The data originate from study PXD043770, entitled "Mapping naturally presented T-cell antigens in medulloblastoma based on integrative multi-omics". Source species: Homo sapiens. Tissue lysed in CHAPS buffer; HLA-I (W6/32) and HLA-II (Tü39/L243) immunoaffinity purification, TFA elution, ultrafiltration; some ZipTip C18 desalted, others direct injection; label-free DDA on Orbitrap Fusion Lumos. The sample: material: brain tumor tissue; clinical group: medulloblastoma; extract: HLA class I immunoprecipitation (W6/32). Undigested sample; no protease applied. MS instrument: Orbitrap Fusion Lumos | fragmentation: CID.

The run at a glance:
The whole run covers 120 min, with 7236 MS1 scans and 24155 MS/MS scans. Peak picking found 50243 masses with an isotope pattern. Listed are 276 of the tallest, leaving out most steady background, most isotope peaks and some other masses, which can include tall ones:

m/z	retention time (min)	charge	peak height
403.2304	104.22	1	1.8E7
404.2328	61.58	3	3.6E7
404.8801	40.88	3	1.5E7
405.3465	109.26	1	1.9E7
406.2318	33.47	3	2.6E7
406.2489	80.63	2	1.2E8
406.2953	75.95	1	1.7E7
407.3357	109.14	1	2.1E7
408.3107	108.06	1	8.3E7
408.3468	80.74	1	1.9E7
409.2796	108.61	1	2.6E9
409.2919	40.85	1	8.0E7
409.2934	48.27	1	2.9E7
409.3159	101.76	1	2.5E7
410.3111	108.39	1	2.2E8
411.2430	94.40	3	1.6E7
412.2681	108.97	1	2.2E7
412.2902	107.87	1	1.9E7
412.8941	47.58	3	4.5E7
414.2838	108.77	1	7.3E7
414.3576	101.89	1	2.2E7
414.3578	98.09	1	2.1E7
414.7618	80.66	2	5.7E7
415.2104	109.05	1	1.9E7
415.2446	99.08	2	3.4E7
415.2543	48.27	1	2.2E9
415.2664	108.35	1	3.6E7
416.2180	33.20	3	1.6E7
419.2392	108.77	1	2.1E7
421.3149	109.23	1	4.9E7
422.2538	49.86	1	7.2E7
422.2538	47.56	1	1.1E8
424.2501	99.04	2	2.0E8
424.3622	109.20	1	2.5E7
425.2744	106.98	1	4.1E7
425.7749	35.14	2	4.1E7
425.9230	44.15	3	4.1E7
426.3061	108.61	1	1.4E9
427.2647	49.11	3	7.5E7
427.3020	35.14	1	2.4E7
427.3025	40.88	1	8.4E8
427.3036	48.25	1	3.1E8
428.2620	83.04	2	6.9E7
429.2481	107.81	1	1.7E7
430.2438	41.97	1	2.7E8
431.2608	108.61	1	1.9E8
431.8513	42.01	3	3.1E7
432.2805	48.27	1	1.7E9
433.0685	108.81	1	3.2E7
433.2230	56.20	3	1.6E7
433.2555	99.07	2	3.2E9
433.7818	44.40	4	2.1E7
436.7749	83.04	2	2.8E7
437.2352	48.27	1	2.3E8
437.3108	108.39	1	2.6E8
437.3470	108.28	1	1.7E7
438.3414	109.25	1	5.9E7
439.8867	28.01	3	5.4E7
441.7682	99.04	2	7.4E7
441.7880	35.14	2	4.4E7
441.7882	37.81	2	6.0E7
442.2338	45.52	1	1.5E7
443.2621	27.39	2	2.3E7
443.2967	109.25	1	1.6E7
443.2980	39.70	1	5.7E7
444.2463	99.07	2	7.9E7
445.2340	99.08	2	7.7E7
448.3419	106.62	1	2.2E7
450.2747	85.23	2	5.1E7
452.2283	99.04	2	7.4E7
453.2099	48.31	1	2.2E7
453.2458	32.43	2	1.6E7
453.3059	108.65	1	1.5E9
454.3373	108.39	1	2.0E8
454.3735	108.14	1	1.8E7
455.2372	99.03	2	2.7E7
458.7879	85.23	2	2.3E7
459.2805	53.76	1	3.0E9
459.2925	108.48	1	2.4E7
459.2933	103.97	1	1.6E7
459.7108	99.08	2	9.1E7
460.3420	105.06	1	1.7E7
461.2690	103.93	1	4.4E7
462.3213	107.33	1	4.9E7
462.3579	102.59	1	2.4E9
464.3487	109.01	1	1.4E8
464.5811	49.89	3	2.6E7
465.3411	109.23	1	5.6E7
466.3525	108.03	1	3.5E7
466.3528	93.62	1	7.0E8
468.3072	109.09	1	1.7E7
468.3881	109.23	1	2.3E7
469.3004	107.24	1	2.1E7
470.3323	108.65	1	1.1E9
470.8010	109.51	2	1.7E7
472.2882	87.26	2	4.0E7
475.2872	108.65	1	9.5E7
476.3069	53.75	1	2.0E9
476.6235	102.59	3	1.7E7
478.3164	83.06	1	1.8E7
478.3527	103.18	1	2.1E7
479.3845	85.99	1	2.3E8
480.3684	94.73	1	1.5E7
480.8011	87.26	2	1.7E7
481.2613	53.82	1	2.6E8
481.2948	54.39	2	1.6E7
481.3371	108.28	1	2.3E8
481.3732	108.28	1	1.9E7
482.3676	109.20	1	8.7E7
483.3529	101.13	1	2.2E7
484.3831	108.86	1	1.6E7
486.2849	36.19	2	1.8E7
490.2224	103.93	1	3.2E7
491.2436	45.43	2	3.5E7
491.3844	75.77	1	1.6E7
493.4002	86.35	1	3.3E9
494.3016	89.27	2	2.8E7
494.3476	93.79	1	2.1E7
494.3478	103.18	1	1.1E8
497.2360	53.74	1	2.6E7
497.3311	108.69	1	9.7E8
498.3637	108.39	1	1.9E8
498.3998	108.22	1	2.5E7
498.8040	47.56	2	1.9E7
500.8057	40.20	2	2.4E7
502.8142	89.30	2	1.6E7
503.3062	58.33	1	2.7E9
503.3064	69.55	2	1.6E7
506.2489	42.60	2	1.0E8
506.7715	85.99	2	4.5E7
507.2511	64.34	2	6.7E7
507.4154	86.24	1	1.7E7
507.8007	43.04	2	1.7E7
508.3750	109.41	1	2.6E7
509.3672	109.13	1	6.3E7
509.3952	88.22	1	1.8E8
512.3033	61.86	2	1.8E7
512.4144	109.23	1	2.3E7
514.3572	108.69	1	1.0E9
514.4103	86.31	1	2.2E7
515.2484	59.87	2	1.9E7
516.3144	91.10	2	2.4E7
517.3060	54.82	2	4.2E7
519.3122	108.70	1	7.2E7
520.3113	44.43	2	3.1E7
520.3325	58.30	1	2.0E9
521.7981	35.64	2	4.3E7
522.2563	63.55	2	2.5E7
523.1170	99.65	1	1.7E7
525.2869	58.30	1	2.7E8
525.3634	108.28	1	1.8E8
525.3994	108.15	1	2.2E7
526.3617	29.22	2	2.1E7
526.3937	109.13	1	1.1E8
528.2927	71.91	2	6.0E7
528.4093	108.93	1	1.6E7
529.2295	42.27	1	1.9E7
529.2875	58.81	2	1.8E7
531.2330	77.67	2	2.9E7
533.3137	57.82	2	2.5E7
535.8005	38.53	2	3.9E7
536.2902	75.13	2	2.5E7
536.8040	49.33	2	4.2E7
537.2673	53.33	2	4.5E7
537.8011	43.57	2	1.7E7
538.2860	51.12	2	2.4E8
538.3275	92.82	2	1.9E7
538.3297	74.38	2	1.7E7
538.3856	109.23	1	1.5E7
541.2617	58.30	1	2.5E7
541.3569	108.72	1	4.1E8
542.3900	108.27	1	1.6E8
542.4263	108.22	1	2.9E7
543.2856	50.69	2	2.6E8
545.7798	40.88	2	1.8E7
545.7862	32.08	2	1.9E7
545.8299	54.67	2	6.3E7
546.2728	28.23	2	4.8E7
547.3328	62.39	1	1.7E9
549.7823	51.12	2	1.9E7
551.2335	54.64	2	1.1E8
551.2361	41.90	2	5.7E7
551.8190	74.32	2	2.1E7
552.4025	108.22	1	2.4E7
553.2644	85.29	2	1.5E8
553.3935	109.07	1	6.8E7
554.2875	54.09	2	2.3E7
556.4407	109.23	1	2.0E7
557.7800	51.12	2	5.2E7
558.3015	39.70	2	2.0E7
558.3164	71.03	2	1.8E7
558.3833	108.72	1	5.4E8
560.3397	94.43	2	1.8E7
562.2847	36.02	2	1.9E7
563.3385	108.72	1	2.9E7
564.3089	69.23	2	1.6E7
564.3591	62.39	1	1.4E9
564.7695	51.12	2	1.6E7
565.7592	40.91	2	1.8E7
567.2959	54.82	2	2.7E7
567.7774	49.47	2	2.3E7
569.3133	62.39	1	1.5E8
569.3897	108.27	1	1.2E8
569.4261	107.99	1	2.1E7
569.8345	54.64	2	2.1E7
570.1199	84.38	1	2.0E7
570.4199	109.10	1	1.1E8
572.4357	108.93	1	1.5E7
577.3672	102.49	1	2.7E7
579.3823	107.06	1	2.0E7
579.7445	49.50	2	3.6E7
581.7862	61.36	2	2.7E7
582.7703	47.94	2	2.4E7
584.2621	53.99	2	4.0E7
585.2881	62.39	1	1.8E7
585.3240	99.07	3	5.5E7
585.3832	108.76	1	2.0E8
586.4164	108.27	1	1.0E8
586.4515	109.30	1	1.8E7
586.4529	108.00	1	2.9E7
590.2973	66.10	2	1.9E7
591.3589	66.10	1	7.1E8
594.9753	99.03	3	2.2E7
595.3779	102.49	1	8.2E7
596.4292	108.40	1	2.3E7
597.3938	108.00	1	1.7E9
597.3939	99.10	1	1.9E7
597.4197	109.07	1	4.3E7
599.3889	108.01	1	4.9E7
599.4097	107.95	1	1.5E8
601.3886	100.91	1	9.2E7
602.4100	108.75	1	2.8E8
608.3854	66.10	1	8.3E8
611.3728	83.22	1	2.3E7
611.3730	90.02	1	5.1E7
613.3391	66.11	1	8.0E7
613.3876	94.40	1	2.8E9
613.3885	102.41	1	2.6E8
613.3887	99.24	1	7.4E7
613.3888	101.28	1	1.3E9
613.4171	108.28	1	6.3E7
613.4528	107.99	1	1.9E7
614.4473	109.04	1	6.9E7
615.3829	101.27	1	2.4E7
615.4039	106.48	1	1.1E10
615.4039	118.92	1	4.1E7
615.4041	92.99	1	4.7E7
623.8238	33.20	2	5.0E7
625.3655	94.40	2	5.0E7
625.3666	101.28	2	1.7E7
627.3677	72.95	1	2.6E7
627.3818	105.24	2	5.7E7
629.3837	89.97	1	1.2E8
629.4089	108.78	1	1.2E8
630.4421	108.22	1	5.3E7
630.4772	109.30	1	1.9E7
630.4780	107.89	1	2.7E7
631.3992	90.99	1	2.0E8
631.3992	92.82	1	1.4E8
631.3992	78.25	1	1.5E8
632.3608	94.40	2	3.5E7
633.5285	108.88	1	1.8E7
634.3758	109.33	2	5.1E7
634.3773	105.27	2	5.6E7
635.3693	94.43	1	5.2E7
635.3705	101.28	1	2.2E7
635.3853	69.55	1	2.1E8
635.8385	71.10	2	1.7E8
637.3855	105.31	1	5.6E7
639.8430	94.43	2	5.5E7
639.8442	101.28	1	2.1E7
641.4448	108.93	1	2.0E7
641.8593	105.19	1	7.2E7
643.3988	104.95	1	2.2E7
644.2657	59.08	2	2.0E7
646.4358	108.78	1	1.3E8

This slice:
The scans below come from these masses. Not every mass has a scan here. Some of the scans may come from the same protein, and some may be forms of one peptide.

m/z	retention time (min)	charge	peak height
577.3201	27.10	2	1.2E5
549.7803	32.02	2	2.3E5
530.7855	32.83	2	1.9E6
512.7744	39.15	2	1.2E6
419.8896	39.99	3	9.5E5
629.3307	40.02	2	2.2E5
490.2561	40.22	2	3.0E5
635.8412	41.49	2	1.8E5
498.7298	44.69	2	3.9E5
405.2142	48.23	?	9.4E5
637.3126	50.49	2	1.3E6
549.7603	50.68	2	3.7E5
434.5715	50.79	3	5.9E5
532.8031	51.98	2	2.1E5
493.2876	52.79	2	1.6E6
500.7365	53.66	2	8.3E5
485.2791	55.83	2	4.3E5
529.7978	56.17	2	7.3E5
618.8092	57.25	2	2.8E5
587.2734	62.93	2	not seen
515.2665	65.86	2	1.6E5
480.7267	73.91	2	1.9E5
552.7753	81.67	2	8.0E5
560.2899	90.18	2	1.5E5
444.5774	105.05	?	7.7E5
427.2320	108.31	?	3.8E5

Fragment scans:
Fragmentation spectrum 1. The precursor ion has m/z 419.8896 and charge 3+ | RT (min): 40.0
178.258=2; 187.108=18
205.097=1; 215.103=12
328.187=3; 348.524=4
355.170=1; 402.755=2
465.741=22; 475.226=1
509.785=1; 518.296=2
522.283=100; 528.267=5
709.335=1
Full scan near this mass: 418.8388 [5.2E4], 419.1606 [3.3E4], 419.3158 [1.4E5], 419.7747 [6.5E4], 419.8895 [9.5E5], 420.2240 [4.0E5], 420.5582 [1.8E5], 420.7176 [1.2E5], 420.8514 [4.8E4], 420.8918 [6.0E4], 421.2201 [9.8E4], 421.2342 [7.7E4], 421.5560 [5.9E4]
Assignment: DVIGRIENGER, 0.90
Source protein: Focal adhesion kinase 1 (PTK2, Q05397)
Fragment assignments: 522.283 = y9++, 465.741 = y8++, 187.108 = a2, 215.103 = b2, 348.524 = y9+++, 328.187 = b3, 475.226 = y4

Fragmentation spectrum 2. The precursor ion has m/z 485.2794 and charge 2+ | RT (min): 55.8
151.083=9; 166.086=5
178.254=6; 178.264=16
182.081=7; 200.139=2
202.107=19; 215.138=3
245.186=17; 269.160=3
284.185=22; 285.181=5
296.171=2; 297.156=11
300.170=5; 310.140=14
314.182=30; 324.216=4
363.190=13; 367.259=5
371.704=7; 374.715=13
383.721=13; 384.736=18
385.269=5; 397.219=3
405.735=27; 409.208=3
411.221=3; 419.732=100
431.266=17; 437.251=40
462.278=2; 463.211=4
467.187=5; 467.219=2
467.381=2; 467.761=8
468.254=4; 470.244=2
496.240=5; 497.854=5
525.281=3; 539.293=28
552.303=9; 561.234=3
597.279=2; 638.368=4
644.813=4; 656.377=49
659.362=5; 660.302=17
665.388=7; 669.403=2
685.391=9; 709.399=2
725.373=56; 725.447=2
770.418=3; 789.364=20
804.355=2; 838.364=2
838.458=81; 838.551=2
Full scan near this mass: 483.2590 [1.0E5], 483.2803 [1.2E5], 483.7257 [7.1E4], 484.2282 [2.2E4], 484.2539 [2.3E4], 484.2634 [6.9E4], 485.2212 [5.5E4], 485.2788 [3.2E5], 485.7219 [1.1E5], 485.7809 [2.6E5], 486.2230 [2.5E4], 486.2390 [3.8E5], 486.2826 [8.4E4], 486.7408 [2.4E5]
Assignment: KANPGAWIL, 0.99
Source protein: UDP-glucose:glycoprotein glucosyltransferase 2 (UGGT2, Q9NYU1) (or a close relative)
Fragment assignments: 419.732 = b8++, 838.458 = b8, 725.373 = b7, 656.377 = y6, 314.182 = b3, 539.293 = b6, 431.266 = y3, 245.186 = y2, 363.190 = b7++, 297.156 = b3-NH3, 300.170 = int. WI, 468.254 = b5, 770.418 = y7, 525.281 = int. PGAWI, 411.221 = b8-NH3++, 296.171 = b3-H2O, 200.139 = b2

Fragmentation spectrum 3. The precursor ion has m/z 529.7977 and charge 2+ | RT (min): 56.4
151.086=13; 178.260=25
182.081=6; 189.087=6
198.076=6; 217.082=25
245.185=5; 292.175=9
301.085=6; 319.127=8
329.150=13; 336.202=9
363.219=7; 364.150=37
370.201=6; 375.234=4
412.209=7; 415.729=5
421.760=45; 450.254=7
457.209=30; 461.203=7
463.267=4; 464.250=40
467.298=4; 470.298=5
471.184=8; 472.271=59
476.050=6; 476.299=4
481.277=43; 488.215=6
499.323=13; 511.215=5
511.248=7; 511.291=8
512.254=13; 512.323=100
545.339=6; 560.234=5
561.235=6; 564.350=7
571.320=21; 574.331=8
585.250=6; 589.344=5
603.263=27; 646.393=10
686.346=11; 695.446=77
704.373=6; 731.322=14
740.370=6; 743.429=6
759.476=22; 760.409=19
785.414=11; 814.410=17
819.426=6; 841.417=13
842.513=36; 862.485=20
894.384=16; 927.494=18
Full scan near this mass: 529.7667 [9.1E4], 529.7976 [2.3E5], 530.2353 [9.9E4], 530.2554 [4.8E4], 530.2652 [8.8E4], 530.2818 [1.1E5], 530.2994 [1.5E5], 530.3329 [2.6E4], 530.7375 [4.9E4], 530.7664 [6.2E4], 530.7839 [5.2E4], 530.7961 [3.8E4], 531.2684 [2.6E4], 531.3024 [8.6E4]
Assignment: SEFPKPQIL, 0.99
Source protein: Protein mono-ADP-ribosyltransferase PARP9 (PARP9, Q8IXQ6)
Fragment assignments: 695.446 = y6, 421.760 = y7++, 464.250 = b8++, 364.150 = b3, 842.513 = y7, 217.082 = b2, 927.494 = b8, 814.410 = b7, 686.346 = b6, 461.203 = b4, 564.350 = int. PKPQI, 189.087 = a2, 245.185 = y2, 470.298 = y4, 467.298 = int. KPQI

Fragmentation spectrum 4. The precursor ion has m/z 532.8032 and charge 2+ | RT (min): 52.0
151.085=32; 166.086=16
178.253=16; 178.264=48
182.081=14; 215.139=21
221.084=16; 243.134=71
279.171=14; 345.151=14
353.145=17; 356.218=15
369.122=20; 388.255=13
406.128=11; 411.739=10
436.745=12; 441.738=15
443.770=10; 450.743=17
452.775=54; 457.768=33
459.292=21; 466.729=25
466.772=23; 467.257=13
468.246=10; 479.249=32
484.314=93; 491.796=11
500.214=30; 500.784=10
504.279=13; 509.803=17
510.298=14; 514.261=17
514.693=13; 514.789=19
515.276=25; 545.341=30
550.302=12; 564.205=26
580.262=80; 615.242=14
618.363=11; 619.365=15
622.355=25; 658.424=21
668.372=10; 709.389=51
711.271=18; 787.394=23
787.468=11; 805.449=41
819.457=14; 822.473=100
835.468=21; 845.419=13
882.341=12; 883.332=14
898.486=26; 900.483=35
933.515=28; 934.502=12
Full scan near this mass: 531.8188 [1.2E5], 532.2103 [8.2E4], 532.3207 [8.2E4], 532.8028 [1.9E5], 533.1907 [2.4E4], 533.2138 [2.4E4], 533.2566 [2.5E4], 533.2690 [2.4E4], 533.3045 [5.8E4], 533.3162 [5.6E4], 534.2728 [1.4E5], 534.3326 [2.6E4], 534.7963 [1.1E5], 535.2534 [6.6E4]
Assignment: IELSYAKQL, 0.99
Source protein: Formin-binding protein 1 (FNBP1, Q96RU3)
Fragment assignments: 822.473 = y7, 243.134 = b2, 709.389 = y6, 805.449 = b7, 622.355 = y5, 215.139 = a2, 459.292 = y4, 356.218 = b3, 467.257 = b8++, 388.255 = y3, 411.739 = y7++
Probably mixed in: GNYNDFGNY, charge 2, m/z 532.21; its peaks: 182.081 = y1, 353.145 = y3, 500.214 = y4, 564.205 = b5, 615.242 = y5, 711.271 = b6, 882.341 = b8

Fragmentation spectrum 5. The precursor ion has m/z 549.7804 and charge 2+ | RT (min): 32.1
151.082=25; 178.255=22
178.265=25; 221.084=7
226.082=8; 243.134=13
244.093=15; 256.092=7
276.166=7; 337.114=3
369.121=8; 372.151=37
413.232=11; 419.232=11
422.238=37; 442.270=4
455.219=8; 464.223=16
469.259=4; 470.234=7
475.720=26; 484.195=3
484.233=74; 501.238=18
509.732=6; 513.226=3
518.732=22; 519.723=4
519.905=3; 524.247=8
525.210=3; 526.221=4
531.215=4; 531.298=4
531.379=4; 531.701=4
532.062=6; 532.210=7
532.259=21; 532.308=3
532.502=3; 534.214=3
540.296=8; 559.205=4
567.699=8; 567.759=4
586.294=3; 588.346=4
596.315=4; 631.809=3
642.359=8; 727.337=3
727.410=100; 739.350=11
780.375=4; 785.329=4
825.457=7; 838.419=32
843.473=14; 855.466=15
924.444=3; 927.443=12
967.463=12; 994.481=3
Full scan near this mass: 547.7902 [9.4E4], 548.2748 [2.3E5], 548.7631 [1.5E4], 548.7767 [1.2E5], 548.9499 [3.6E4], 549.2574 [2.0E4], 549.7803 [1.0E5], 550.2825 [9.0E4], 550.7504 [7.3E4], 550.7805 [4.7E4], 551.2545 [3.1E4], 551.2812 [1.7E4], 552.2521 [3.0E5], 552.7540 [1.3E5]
Assignment: NEQPNRVEI, 0.99
Source protein: Cytoplasmic FMR1-interacting protein 1 (CYFIP1, Q7L576) (or a close relative)
Fragment assignments: 727.410 = y6, 484.233 = b8++, 372.151 = b3, 838.419 = b7, 475.720 = b8-NH3++, 244.093 = b2, 855.466 = y7, 243.134 = y2-H2O, 967.463 = b8, 419.232 = y7-H2O++, 739.350 = b6, 226.082 = b2-H2O, 596.315 = int. PNRVE

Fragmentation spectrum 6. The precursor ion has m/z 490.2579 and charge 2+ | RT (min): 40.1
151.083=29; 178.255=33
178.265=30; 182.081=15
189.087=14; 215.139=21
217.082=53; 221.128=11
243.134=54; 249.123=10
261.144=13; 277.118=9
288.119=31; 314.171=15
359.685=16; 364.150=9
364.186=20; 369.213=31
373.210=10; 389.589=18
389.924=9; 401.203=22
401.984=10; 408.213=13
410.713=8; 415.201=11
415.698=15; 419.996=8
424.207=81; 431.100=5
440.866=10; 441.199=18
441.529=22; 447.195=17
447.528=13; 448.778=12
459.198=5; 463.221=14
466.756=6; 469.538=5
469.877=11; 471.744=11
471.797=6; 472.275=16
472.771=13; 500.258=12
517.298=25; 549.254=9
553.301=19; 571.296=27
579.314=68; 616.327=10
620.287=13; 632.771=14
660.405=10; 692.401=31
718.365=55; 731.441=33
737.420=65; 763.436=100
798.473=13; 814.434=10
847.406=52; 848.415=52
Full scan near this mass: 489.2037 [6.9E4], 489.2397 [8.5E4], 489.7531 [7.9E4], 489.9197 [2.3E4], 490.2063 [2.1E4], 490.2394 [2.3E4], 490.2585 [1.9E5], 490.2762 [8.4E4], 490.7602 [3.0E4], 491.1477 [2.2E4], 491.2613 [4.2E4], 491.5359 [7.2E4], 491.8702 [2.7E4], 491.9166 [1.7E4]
Assignment: SEALSKPTF, 0.99
Source protein: Hydroxylysine kinase (HYKK, A2RU49)
Fragment assignments: 763.436 = y7, 579.314 = y5, 217.082 = b2, 288.119 = b3, 692.401 = y6, 401.203 = b4, 364.186 = y3, 314.171 = int. EAL, 189.087 = a2, 814.434 = b8, 373.210 = a4, 249.123 = y2-H2O, 616.327 = b6
Probably mixed in: RASGQAFEL, charge 2, m/z 489.75; its peaks: 261.144 = y2, 408.213 = y3, 500.258 = b5, 571.296 = b6, 718.365 = b7, 847.406 = b8

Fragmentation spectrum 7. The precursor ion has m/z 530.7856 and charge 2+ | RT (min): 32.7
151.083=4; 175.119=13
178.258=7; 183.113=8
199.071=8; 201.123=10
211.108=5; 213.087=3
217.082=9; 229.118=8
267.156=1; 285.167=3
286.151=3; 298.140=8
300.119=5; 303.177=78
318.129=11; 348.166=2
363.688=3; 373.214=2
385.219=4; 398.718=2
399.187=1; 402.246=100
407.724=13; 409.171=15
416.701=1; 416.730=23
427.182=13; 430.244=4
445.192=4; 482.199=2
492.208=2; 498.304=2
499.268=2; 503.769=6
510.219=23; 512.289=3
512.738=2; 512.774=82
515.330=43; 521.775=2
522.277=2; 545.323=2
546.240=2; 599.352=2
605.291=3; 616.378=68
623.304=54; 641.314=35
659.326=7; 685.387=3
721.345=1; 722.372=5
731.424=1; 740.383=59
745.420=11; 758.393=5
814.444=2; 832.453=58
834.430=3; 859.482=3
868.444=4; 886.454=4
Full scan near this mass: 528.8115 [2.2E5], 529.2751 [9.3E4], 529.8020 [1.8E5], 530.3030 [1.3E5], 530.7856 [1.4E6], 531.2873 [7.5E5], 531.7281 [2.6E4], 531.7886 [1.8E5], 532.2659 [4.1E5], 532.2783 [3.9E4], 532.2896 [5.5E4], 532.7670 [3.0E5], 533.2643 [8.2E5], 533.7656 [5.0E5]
Assignment: EVSETLVQR, 0.99
Source protein: SH2 domain-containing protein 3C (SH2D3C, Q8N5H7)
Fragment assignments: 402.246 = y3, 303.177 = y2, 616.378 = y5, 740.383 = b7-H2O, 832.453 = y7, 515.330 = y4, 641.314 = b6-H2O, 416.730 = y7++, 175.119 = y1, 427.182 = b4-H2O, 407.724 = y7-H2O++, 318.129 = int. SET, 745.420 = y6, 201.123 = a2, 217.082 = int. SE, 199.071 = int. SE-H2O, 298.140 = b3-H2O, 229.118 = b2, 659.326 = b6, 758.393 = b7, 300.119 = int. SET-H2O, 211.108 = b2-H2O, 886.454 = b8, 868.444 = b8-H2O, 445.192 = b4, 385.219 = y3-NH3, 286.151 = y2-NH3, 285.167 = y2-H2O, 546.240 = b5, 599.352 = y5-NH3, 814.444 = y7-H2O, 498.304 = y4-NH3, 522.277 = precursor-NH3++, 373.214 = y6++, 521.775 = precursor-H2O++

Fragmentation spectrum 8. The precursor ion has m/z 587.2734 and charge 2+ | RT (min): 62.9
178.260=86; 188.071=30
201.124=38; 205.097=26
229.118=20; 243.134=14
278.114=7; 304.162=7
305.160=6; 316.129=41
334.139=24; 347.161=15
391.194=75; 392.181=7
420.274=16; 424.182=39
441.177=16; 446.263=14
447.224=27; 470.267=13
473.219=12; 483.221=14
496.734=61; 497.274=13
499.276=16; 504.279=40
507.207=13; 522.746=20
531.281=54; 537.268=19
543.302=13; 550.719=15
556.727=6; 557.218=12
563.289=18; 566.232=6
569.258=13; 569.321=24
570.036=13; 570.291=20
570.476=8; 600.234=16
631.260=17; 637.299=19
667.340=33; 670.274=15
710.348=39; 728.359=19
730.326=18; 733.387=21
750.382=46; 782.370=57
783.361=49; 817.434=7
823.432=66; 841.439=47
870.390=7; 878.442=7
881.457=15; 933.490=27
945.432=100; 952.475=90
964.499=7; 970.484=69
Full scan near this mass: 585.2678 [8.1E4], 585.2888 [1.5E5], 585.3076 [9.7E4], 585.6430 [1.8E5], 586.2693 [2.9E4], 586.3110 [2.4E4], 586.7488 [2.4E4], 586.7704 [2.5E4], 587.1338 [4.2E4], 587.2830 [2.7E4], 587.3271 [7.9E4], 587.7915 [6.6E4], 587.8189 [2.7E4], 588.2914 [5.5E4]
Assignment: DLYDYISER, 0.99
Source protein: NUAK family SNF1-like kinase 2 (NUAK2, Q9H093)
Fragment assignments: 945.432 = y7, 391.194 = y3, 782.370 = y6, 783.361 = b6, 504.279 = y4, 201.124 = a2, 667.340 = y5, 229.118 = b2, 670.274 = b5, 507.207 = b4, 473.219 = y7++, 304.162 = y2, 392.181 = b3, 870.390 = b7

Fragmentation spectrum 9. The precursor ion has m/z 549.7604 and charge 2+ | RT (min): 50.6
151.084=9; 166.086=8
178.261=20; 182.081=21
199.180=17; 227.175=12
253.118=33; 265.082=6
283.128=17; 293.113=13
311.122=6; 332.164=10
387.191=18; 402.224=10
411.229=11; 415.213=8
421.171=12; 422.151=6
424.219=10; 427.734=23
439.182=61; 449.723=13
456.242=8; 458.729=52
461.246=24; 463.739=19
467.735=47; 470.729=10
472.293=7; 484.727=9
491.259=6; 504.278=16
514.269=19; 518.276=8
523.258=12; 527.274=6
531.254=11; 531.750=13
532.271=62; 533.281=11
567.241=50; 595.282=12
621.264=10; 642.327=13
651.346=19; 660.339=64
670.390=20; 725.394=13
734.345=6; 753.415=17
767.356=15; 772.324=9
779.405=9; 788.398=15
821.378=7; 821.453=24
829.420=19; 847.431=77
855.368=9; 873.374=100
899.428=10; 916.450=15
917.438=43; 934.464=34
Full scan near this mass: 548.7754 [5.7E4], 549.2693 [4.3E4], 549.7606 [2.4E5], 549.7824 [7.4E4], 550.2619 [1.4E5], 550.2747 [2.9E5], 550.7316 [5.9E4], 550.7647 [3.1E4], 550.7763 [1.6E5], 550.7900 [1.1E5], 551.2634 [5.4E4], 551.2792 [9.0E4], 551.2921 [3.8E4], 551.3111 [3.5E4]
Assignment: VMTSLQQEY, 0.99
Source protein: Focal adhesion kinase 1 (PTK2, Q05397)
Fragment assignments: 660.339 = b6, 439.182 = y3, 567.241 = y4, 917.438 = b8, 182.081 = y1, 514.269 = b5-H2O, 788.398 = b7, 767.356 = y6, 293.113 = y2-H2O, 642.327 = b6-H2O, 421.171 = y3-H2O, 332.164 = b3, 899.428 = b8-H2O, 311.122 = y2, 422.151 = y3-NH3

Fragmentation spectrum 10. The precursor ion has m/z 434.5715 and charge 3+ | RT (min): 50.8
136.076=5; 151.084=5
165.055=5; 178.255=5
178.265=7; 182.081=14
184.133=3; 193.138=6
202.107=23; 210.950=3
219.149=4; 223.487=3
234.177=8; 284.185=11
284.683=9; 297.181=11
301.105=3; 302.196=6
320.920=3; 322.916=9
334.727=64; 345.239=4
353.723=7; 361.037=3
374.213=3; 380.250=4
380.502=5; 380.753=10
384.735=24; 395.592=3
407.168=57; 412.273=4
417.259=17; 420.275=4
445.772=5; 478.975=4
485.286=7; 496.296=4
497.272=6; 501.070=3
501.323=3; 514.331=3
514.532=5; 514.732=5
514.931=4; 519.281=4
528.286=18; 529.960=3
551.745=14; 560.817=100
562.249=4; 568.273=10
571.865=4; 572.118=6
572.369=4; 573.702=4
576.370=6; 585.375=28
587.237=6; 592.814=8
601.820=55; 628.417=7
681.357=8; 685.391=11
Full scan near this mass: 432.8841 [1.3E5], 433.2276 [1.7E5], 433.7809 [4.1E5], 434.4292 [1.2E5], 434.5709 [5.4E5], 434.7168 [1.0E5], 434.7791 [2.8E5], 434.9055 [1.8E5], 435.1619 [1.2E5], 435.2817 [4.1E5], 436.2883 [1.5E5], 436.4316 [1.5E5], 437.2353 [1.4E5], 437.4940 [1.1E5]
Assignment: VFRAFLRTEY, 0.99
Source protein: Regulator of G-protein signaling 19 (RGS19, P49795)
Fragment assignments: 560.817 = b9++, 601.820 = y9++, 528.286 = y8++, 417.259 = int. FLR, 182.081 = y1, 568.273 = y4, 592.814 = y9-H2O++, 681.357 = y5, 445.772 = b7++, 136.076 = imm. Y, 496.296 = b8++, 519.281 = y8-H2O++, 219.149 = a2

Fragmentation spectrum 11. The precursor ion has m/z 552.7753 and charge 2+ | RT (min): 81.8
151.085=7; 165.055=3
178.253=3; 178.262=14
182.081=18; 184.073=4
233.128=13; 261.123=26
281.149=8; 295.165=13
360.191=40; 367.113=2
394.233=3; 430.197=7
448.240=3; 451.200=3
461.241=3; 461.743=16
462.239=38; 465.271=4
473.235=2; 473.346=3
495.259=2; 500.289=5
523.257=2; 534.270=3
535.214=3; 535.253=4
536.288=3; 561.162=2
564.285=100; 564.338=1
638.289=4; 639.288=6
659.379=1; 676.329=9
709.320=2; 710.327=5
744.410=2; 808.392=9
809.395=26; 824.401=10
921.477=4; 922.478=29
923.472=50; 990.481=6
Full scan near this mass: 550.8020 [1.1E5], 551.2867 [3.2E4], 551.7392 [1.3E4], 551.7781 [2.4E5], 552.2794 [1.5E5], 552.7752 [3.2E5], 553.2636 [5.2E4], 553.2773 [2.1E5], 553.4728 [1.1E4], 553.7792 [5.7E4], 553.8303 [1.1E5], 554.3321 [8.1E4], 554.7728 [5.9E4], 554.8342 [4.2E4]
Assignment: IM[+15.9949]FGVPYVY, 0.99
Source protein: General transcription and DNA repair factor IIH helicase subunit XPD (ERCC2, P18074)
Fragment assignments: 564.285 = b5, 923.472 = b8, 360.191 = int. VPY, 261.123 = b2, 182.081 = y1, 824.401 = b7, 281.149 = y2, 500.289 = b5-CH4SO, 451.200 = int. M[+15.9949]FGV, 536.288 = a5, 523.257 = y4-H2O

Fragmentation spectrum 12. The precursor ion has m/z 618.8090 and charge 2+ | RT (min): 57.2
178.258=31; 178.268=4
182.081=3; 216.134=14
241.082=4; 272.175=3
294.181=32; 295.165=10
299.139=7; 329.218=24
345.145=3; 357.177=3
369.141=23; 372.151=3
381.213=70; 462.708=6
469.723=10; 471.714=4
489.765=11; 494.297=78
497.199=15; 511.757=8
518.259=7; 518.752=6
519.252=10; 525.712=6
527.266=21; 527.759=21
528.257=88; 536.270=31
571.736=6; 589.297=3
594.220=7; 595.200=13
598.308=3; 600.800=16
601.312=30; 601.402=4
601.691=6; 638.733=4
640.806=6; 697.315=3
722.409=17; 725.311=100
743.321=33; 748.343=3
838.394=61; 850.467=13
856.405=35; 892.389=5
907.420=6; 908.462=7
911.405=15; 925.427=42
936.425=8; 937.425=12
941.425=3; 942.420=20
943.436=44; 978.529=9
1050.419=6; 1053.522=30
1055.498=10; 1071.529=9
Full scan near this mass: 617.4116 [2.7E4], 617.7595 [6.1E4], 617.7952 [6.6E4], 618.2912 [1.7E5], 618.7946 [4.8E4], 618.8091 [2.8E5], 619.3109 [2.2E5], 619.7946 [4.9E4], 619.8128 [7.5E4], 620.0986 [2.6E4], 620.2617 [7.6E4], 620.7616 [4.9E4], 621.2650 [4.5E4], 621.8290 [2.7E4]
Assignment: EEQQDILSKF, 0.99
Source protein: Cyclin-G-associated kinase (GAK, O14976)
Fragment assignments: 725.311 = b6-H2O, 494.297 = y4, 381.213 = y3, 838.394 = b7-H2O, 943.436 = b8, 925.427 = b8-H2O, 856.405 = b7, 743.321 = b6, 294.181 = y2, 536.270 = b9++, 1053.522 = b9-H2O, 329.218 = int. LSK, 369.141 = b3-H2O, 527.266 = b9-H2O++, 527.759 = b9-NH3++, 722.409 = y6, 497.199 = b4-H2O, 216.134 = int. SK, 850.467 = y7, 489.765 = y8++, 1071.529 = b9, 978.529 = y8, 241.082 = b2-H2O, 372.151 = int. QQD, 357.177 = int. QDI

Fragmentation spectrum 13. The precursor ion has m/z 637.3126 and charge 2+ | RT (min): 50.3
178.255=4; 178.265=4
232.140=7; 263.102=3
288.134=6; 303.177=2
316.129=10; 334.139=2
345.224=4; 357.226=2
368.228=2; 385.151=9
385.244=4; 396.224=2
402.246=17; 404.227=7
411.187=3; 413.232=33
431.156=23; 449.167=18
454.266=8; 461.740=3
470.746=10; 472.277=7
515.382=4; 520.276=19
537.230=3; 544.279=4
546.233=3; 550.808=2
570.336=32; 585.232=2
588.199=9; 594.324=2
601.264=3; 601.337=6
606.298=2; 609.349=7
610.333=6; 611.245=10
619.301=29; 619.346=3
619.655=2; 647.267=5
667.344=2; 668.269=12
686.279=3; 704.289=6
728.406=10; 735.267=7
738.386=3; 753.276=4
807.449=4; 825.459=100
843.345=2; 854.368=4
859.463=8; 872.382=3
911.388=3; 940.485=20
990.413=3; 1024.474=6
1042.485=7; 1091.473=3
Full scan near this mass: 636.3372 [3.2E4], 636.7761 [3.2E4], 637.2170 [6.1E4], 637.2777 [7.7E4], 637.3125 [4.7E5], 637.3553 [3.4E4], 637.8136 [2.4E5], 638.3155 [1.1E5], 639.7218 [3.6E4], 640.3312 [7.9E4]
Assignment: EGFDPTGPAGLGR, 0.99
Source protein: Histone-lysine N-methyltransferase EHMT1 (EHMT1, Q9H9B1)
Fragment assignments: 825.459 = y9, 413.232 = y9++, 570.336 = y6, 431.156 = b4-H2O, 940.485 = y10, 449.167 = b4, 402.246 = y4, 470.746 = y10++, 728.406 = y8, 316.129 = b3-H2O, 232.140 = y2, 404.227 = y9-H2O++, 1042.485 = b11, 704.289 = b7, 610.333 = y7-NH3, 1024.474 = b11-H2O, 647.267 = b6, 807.449 = y9-H2O, 854.368 = b9-H2O, 345.224 = y3, 544.279 = y11++, 686.279 = b7-H2O, 911.388 = b10-H2O, 461.740 = y10-H2O++, 263.102 = int. FD, 872.382 = b9, 396.224 = int. PAGLG, 334.139 = b3

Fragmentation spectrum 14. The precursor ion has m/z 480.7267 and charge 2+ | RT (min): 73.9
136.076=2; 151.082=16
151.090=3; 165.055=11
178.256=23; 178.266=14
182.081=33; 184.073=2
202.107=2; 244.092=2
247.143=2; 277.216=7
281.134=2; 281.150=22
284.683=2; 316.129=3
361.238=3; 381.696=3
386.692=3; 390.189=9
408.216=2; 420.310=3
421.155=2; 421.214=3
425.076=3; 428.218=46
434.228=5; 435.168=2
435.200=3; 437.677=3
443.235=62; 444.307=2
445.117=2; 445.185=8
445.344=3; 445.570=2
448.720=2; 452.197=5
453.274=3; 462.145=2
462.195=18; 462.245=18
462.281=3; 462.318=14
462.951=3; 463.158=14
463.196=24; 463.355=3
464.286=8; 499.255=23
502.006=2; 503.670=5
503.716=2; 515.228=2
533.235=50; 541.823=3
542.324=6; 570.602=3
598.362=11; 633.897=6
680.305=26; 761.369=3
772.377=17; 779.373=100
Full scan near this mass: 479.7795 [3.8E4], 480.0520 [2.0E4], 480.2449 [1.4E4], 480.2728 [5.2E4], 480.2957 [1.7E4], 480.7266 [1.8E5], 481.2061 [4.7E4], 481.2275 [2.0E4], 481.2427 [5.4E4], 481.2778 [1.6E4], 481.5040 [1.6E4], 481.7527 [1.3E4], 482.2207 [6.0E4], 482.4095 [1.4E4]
Assignment: AEGGFAFVY, 0.99
Source protein: Cyclin-G-associated kinase (GAK, O14976)
Fragment assignments: 779.373 = b8, 533.235 = b6, 428.218 = y3, 182.081 = y1, 680.305 = b7, 499.255 = y4, 281.150 = y2, 462.195 = b5, 761.369 = b8-H2O, 515.228 = b6-H2O, 244.092 = int. EGG, 136.076 = imm. Y, 247.143 = int. FV

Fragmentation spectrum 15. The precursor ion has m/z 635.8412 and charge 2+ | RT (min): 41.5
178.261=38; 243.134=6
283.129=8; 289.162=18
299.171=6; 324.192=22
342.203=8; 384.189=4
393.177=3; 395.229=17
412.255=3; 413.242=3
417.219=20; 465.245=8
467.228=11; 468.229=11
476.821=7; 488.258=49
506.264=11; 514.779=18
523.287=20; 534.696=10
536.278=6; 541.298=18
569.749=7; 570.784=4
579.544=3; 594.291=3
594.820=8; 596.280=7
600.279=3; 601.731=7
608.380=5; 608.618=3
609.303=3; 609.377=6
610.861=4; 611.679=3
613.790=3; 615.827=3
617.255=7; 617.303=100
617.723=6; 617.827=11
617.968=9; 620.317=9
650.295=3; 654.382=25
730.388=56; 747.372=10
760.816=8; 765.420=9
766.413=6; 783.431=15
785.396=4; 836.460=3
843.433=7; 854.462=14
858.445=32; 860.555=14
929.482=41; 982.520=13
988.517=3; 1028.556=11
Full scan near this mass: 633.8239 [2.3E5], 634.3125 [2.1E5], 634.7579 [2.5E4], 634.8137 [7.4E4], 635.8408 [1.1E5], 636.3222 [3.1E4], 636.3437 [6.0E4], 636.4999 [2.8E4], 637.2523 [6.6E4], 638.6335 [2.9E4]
Assignment: EIVAQIEAQNR, 0.99
Source protein: AP-3 complex subunit sigma-2 (AP3S2, P59780)
Fragment assignments: 617.303 = y5, 730.388 = y6, 488.258 = y4, 929.482 = y8, 858.445 = y7, 654.382 = b6, 324.192 = b3-H2O, 523.287 = b5-H2O, 417.219 = y3, 289.162 = y2, 514.779 = y9++, 541.298 = b5, 395.229 = b4-H2O, 783.431 = b7, 854.462 = b8, 982.520 = b9, 506.264 = y9-NH3++, 1028.556 = y9, 765.420 = b7-H2O, 342.203 = b3, 465.245 = y8++, 243.134 = b2, 299.171 = int. VAQ, 600.279 = y5-NH3, 836.460 = b8-H2O, 412.255 = int. IVAQ, 413.242 = b4

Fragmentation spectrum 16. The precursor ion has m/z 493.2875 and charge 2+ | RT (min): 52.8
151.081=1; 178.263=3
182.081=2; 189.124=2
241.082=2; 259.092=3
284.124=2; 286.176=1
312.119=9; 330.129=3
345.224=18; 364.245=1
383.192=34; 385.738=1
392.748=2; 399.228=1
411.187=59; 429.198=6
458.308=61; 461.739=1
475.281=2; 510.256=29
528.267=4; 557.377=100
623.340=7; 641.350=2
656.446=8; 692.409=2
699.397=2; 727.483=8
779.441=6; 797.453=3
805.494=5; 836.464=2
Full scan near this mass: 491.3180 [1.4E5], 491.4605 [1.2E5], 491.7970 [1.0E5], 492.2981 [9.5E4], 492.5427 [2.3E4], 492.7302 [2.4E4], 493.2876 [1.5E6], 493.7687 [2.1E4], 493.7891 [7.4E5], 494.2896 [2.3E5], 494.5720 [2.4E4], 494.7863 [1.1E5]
Assignment: EEAVLVRGL, 0.50; alternatively EAEVVLRGL, 0.20; alternatively EAEVLVRGL, 0.05
Fragment assignments, taking the likeliest candidate: 557.377 = y5, 411.187 = b4-H2O, 345.224 = y3, 312.119 = b3-H2O, 656.446 = y6, 727.483 = y7, 623.340 = b6-H2O, 779.441 = b7-H2O, 429.198 = b4, 797.453 = b7, 330.129 = b3, 259.092 = b2, 241.082 = b2-H2O, 189.124 = y2, 641.350 = b6, 836.464 = b8-H2O, 364.245 = y7++, 399.228 = b7++

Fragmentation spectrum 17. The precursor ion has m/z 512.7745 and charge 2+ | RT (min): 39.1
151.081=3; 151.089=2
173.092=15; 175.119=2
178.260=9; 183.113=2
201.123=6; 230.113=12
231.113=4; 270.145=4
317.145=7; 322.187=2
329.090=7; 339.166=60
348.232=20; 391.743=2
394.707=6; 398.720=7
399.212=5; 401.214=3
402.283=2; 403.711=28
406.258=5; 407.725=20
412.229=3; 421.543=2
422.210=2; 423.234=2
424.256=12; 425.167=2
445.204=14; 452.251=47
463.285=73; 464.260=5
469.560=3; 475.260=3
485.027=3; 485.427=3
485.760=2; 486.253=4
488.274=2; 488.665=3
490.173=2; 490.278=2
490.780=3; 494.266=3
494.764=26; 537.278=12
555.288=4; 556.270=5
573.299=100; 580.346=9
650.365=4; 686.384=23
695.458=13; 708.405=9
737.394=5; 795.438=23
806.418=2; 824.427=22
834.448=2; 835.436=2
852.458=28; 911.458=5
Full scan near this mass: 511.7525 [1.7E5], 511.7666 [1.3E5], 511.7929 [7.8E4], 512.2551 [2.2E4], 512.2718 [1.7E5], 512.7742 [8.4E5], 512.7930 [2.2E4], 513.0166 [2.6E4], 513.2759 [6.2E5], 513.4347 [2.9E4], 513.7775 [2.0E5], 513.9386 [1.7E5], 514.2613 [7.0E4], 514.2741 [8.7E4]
Assignment: ISSSLNTFR, 0.90
Source protein: Tubulin-folding cofactor B (TBCB, Q99426)
Fragment assignments: 403.711 = y7-H2O++, 824.427 = y7, 537.278 = y4, 201.123 = b2, 737.394 = y6, 911.458 = y8, 650.365 = y5, 270.145 = b3-H2O, 488.274 = b5, 183.113 = b2-H2O, 175.119 = y1, 322.187 = y2, 806.418 = y7-H2O, 423.234 = y3

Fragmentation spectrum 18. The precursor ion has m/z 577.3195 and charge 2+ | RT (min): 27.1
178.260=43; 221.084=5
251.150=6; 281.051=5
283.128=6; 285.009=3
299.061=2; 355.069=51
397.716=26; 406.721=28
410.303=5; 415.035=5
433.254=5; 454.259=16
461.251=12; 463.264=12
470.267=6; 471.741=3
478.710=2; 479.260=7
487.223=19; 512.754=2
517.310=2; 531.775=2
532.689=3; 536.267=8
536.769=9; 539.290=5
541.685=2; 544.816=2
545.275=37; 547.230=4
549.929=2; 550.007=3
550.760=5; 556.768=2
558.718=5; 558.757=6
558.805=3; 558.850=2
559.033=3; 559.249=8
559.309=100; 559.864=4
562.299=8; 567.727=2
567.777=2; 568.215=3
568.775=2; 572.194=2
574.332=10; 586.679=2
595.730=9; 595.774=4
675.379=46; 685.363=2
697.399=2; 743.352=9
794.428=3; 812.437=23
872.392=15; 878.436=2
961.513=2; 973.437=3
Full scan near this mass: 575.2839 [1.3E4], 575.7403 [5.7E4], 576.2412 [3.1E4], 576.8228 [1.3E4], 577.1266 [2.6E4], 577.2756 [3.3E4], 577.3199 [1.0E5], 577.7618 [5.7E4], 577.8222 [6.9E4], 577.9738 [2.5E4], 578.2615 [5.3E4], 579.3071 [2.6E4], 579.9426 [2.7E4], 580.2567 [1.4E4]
Assignment: EVIHTGTLQR, 0.99
Source protein: Zinc finger protein 525 (ZNF525, Q8N782) (or a close relative)
Fragment assignments: 675.379 = y6, 406.721 = y7++, 397.716 = y7-H2O++, 812.437 = y7, 454.259 = y8-H2O++, 461.251 = b4-H2O, 463.264 = y8++, 574.332 = y5, 562.299 = b5-H2O, 479.260 = b4, 794.428 = y7-H2O, 961.513 = b9-H2O, 517.310 = y4

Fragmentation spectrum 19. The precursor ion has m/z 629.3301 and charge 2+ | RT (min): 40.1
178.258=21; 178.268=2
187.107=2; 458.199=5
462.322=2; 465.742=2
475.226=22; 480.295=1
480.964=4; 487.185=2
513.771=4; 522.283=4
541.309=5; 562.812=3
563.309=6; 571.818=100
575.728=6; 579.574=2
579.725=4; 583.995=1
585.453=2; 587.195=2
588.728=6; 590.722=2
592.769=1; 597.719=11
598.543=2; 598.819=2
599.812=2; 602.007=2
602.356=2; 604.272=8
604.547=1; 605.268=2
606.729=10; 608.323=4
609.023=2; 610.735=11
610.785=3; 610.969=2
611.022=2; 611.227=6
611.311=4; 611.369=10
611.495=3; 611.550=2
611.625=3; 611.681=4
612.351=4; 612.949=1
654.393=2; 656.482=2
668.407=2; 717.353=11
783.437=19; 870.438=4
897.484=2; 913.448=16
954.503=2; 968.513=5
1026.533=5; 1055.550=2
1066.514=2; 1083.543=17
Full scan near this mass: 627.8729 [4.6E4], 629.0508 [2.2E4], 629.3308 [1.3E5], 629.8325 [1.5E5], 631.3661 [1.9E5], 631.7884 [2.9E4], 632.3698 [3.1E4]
The same neutral mass as scan 1, at another charge and at about the same time. Shared peaks include scan 1's y4, y8++ and y9++.
Assignment: DVIGRIENGER, 0.99
Source protein: Focal adhesion kinase 1 (PTK2, Q05397)
Fragment assignments: 571.818 = y10++, 475.226 = y4, 783.437 = b7, 1083.543 = b10, 913.448 = y8-NH3, 717.353 = y6, 604.272 = y5, 563.309 = y10-NH3++, 458.199 = y4-NH3, 1026.533 = y9-NH3, 541.309 = b5, 522.283 = y9++, 513.771 = y9-NH3++, 562.812 = y10-H2O++, 187.107 = a2, 1066.514 = b10-NH3, 897.484 = b8, 465.742 = y8++, 954.503 = b9, 654.393 = b6, 1055.550 = a10

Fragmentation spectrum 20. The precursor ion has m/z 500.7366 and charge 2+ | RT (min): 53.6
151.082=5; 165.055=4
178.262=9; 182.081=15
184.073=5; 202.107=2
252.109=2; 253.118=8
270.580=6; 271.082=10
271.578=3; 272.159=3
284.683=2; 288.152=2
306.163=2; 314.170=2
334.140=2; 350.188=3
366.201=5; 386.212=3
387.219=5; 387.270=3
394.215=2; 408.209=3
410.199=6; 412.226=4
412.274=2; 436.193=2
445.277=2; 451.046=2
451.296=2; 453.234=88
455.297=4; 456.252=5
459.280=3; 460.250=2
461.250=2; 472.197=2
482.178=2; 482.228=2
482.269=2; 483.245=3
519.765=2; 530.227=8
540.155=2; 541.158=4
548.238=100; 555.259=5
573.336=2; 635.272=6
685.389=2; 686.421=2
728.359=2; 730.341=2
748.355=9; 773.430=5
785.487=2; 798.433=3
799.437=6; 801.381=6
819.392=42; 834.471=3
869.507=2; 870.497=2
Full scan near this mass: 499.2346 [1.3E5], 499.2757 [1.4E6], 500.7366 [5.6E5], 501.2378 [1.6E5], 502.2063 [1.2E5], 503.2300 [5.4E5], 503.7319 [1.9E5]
Assignment: VSM[+15.9949]DVSLAY, 0.99
Source protein: Protein wntless homolog (WLS, Q5T9L3)
Fragment assignments: 548.238 = b5, 453.234 = y4, 819.392 = b8, 182.081 = y1, 748.355 = b7, 530.227 = b5-H2O, 253.118 = y2, 635.272 = b6, 801.381 = b8-H2O, 366.201 = y3, 272.159 = int. SLA, 334.140 = b3, 730.341 = b7-H2O

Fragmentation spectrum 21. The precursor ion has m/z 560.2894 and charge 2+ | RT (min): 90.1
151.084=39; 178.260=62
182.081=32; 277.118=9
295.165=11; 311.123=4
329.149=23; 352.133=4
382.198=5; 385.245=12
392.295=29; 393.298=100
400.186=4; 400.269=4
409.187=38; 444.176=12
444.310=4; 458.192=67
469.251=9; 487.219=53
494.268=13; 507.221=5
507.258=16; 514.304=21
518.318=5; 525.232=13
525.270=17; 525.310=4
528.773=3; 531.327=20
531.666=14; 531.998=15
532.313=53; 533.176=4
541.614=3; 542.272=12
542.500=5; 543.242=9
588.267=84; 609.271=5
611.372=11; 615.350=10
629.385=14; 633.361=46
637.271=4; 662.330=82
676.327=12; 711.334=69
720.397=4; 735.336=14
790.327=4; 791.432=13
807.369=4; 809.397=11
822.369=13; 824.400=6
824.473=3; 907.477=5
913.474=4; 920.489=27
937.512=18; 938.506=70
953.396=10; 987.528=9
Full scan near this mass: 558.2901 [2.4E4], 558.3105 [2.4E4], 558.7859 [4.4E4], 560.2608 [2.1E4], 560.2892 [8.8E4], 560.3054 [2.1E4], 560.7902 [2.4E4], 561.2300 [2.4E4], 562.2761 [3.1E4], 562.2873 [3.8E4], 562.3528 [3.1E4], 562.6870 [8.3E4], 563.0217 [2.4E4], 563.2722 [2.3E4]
Assignment: ALLSFTSAFY, 0.99
Source protein: Serine incorporator 3 (SERINC3, Q13530)
Fragment assignments: 588.267 = y5, 938.506 = b9, 532.313 = b5, 487.219 = y4, 633.361 = b6, 182.081 = y1, 920.489 = b9-H2O, 329.149 = y2, 514.304 = b5-H2O, 735.336 = y6, 791.432 = b8, 822.369 = y7, 385.245 = b4, 615.350 = b6-H2O, 720.397 = b7, 400.186 = y3
Probably mixed in: NFFPGVFEY, charge 2, m/z 560.26; its peaks: 311.123 = y2, 409.187 = b3, 458.192 = y3, 662.330 = b6, 711.334 = y6, 809.397 = b7

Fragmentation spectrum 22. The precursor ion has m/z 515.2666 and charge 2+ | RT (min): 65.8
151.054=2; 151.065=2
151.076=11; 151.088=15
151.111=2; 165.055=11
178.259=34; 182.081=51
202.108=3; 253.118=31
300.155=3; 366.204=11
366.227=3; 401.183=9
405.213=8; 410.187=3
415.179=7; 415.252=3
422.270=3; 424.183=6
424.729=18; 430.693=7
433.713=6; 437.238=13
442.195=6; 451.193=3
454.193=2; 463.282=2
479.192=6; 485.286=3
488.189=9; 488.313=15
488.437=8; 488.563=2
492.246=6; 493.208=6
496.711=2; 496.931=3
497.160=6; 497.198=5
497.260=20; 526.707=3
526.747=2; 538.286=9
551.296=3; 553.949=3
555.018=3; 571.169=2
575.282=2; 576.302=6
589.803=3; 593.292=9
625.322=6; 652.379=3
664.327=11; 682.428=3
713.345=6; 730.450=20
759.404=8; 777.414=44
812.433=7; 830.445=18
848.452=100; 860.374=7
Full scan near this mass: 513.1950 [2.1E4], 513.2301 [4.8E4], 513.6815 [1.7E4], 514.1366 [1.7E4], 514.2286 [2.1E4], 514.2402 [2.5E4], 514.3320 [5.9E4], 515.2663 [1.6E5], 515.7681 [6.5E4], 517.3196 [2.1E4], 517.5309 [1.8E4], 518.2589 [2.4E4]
Assignment: YQLSTALAY, 0.98
Source protein: Focal adhesion kinase 1 (PTK2, Q05397)
Fragment assignments: 848.452 = b8, 182.081 = y1, 777.414 = b7, 253.118 = y2, 830.445 = b8-H2O, 437.238 = y4, 664.327 = b6, 366.204 = y3, 538.286 = y5, 593.292 = b5, 405.213 = b3, 759.404 = b7-H2O, 625.322 = y6, 492.246 = b4, 575.282 = b5-H2O

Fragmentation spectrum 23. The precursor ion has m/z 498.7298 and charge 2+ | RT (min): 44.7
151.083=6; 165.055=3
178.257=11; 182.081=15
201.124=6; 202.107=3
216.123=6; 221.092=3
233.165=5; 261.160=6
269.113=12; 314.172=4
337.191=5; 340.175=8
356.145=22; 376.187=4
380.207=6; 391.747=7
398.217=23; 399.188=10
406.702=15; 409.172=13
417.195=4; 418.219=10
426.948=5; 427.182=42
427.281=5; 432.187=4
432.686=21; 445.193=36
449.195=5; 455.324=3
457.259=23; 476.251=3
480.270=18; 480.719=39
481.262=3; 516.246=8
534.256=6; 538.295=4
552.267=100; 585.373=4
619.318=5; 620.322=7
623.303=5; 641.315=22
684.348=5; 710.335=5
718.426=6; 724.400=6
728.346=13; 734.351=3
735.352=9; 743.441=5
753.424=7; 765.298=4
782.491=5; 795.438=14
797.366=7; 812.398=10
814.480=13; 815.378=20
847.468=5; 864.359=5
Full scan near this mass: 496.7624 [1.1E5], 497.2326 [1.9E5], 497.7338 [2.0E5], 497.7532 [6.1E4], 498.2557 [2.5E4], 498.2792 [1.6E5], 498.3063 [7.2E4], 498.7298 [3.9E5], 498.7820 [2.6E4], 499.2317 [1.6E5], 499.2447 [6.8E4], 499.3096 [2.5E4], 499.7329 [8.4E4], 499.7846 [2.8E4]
Assignment: EESVPVSSY, 0.99
Source protein: Uncharacterized aarF domain-containing protein kinase 2 (ADCK2, Q7Z695)
Fragment assignments: 552.267 = y5, 427.182 = b4-H2O, 445.193 = b4, 641.315 = b6, 356.145 = y3, 815.378 = b8, 182.081 = y1, 728.346 = b7, 269.113 = y2, 797.366 = b8-H2O, 534.256 = y5-H2O, 623.303 = b6-H2O, 710.335 = b7-H2O, 417.195 = a4
Probably mixed in: VTASVRLSY, charge 2, m/z 498.28; its peaks: 201.124 = b2, 538.295 = y4, 724.400 = y6, 795.438 = y7, 814.480 = b8

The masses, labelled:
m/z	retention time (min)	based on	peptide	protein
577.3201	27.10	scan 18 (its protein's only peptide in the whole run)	EVIHTGTLQR	ZNF525 (or a close relative) (rests on one peptide)
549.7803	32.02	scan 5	NEQPNRVEI	CYFIP1 (or a close relative)
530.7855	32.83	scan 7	EVSETLVQR	SH2D3C
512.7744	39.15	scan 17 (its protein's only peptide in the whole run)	ISSSLNTFR	TBCB (rests on one peptide)
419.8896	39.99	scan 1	DVIGRIENGER	PTK2
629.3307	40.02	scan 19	DVIGRIENGER	PTK2
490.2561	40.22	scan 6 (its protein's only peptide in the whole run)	SEALSKPTF	HYKK (rests on one peptide)
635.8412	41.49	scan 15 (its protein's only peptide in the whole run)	EIVAQIEAQNR	AP3S2 (rests on one peptide)
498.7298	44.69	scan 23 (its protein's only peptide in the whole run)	EESVPVSSY	ADCK2 (rests on one peptide)
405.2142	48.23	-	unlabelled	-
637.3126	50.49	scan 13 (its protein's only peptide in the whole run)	EGFDPTGPAGLGR	EHMT1 (rests on one peptide)
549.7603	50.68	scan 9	VMTSLQQEY	PTK2
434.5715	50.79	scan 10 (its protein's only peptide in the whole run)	VFRAFLRTEY	RGS19 (rests on one peptide)
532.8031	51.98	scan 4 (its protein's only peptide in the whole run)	IELSYAKQL	FNBP1 (rests on one peptide)
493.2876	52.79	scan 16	EEAVLVRGL (uncertain)	-
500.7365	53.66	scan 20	VSM[+15.9949]DVSLAY	WLS
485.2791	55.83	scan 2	KANPGAWIL	UGGT2 (or a close relative)
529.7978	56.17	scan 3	SEFPKPQIL	PARP9
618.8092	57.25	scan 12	EEQQDILSKF	GAK
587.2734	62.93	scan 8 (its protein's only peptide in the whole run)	DLYDYISER	NUAK2 (rests on one peptide)
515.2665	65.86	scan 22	YQLSTALAY	PTK2
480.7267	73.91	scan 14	AEGGFAFVY	GAK
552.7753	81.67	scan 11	IM[+15.9949]FGVPYVY	ERCC2
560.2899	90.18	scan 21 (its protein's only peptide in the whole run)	ALLSFTSAFY	SERINC3 (rests on one peptide)
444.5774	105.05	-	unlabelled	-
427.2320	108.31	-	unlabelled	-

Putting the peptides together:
- Scans 1, 9, 19 and 22: 3 peptides of Focal adhesion kinase 1 (PTK2, Q05397). These scans cover residues 528-536, 630-640 and 1008-1016 of its 1052 residues.
- Scans 12 and 14: 2 peptides of Cyclin-G-associated kinase (GAK, O14976). These scans cover residues 47-55 and 740-749 of its 1311 residues.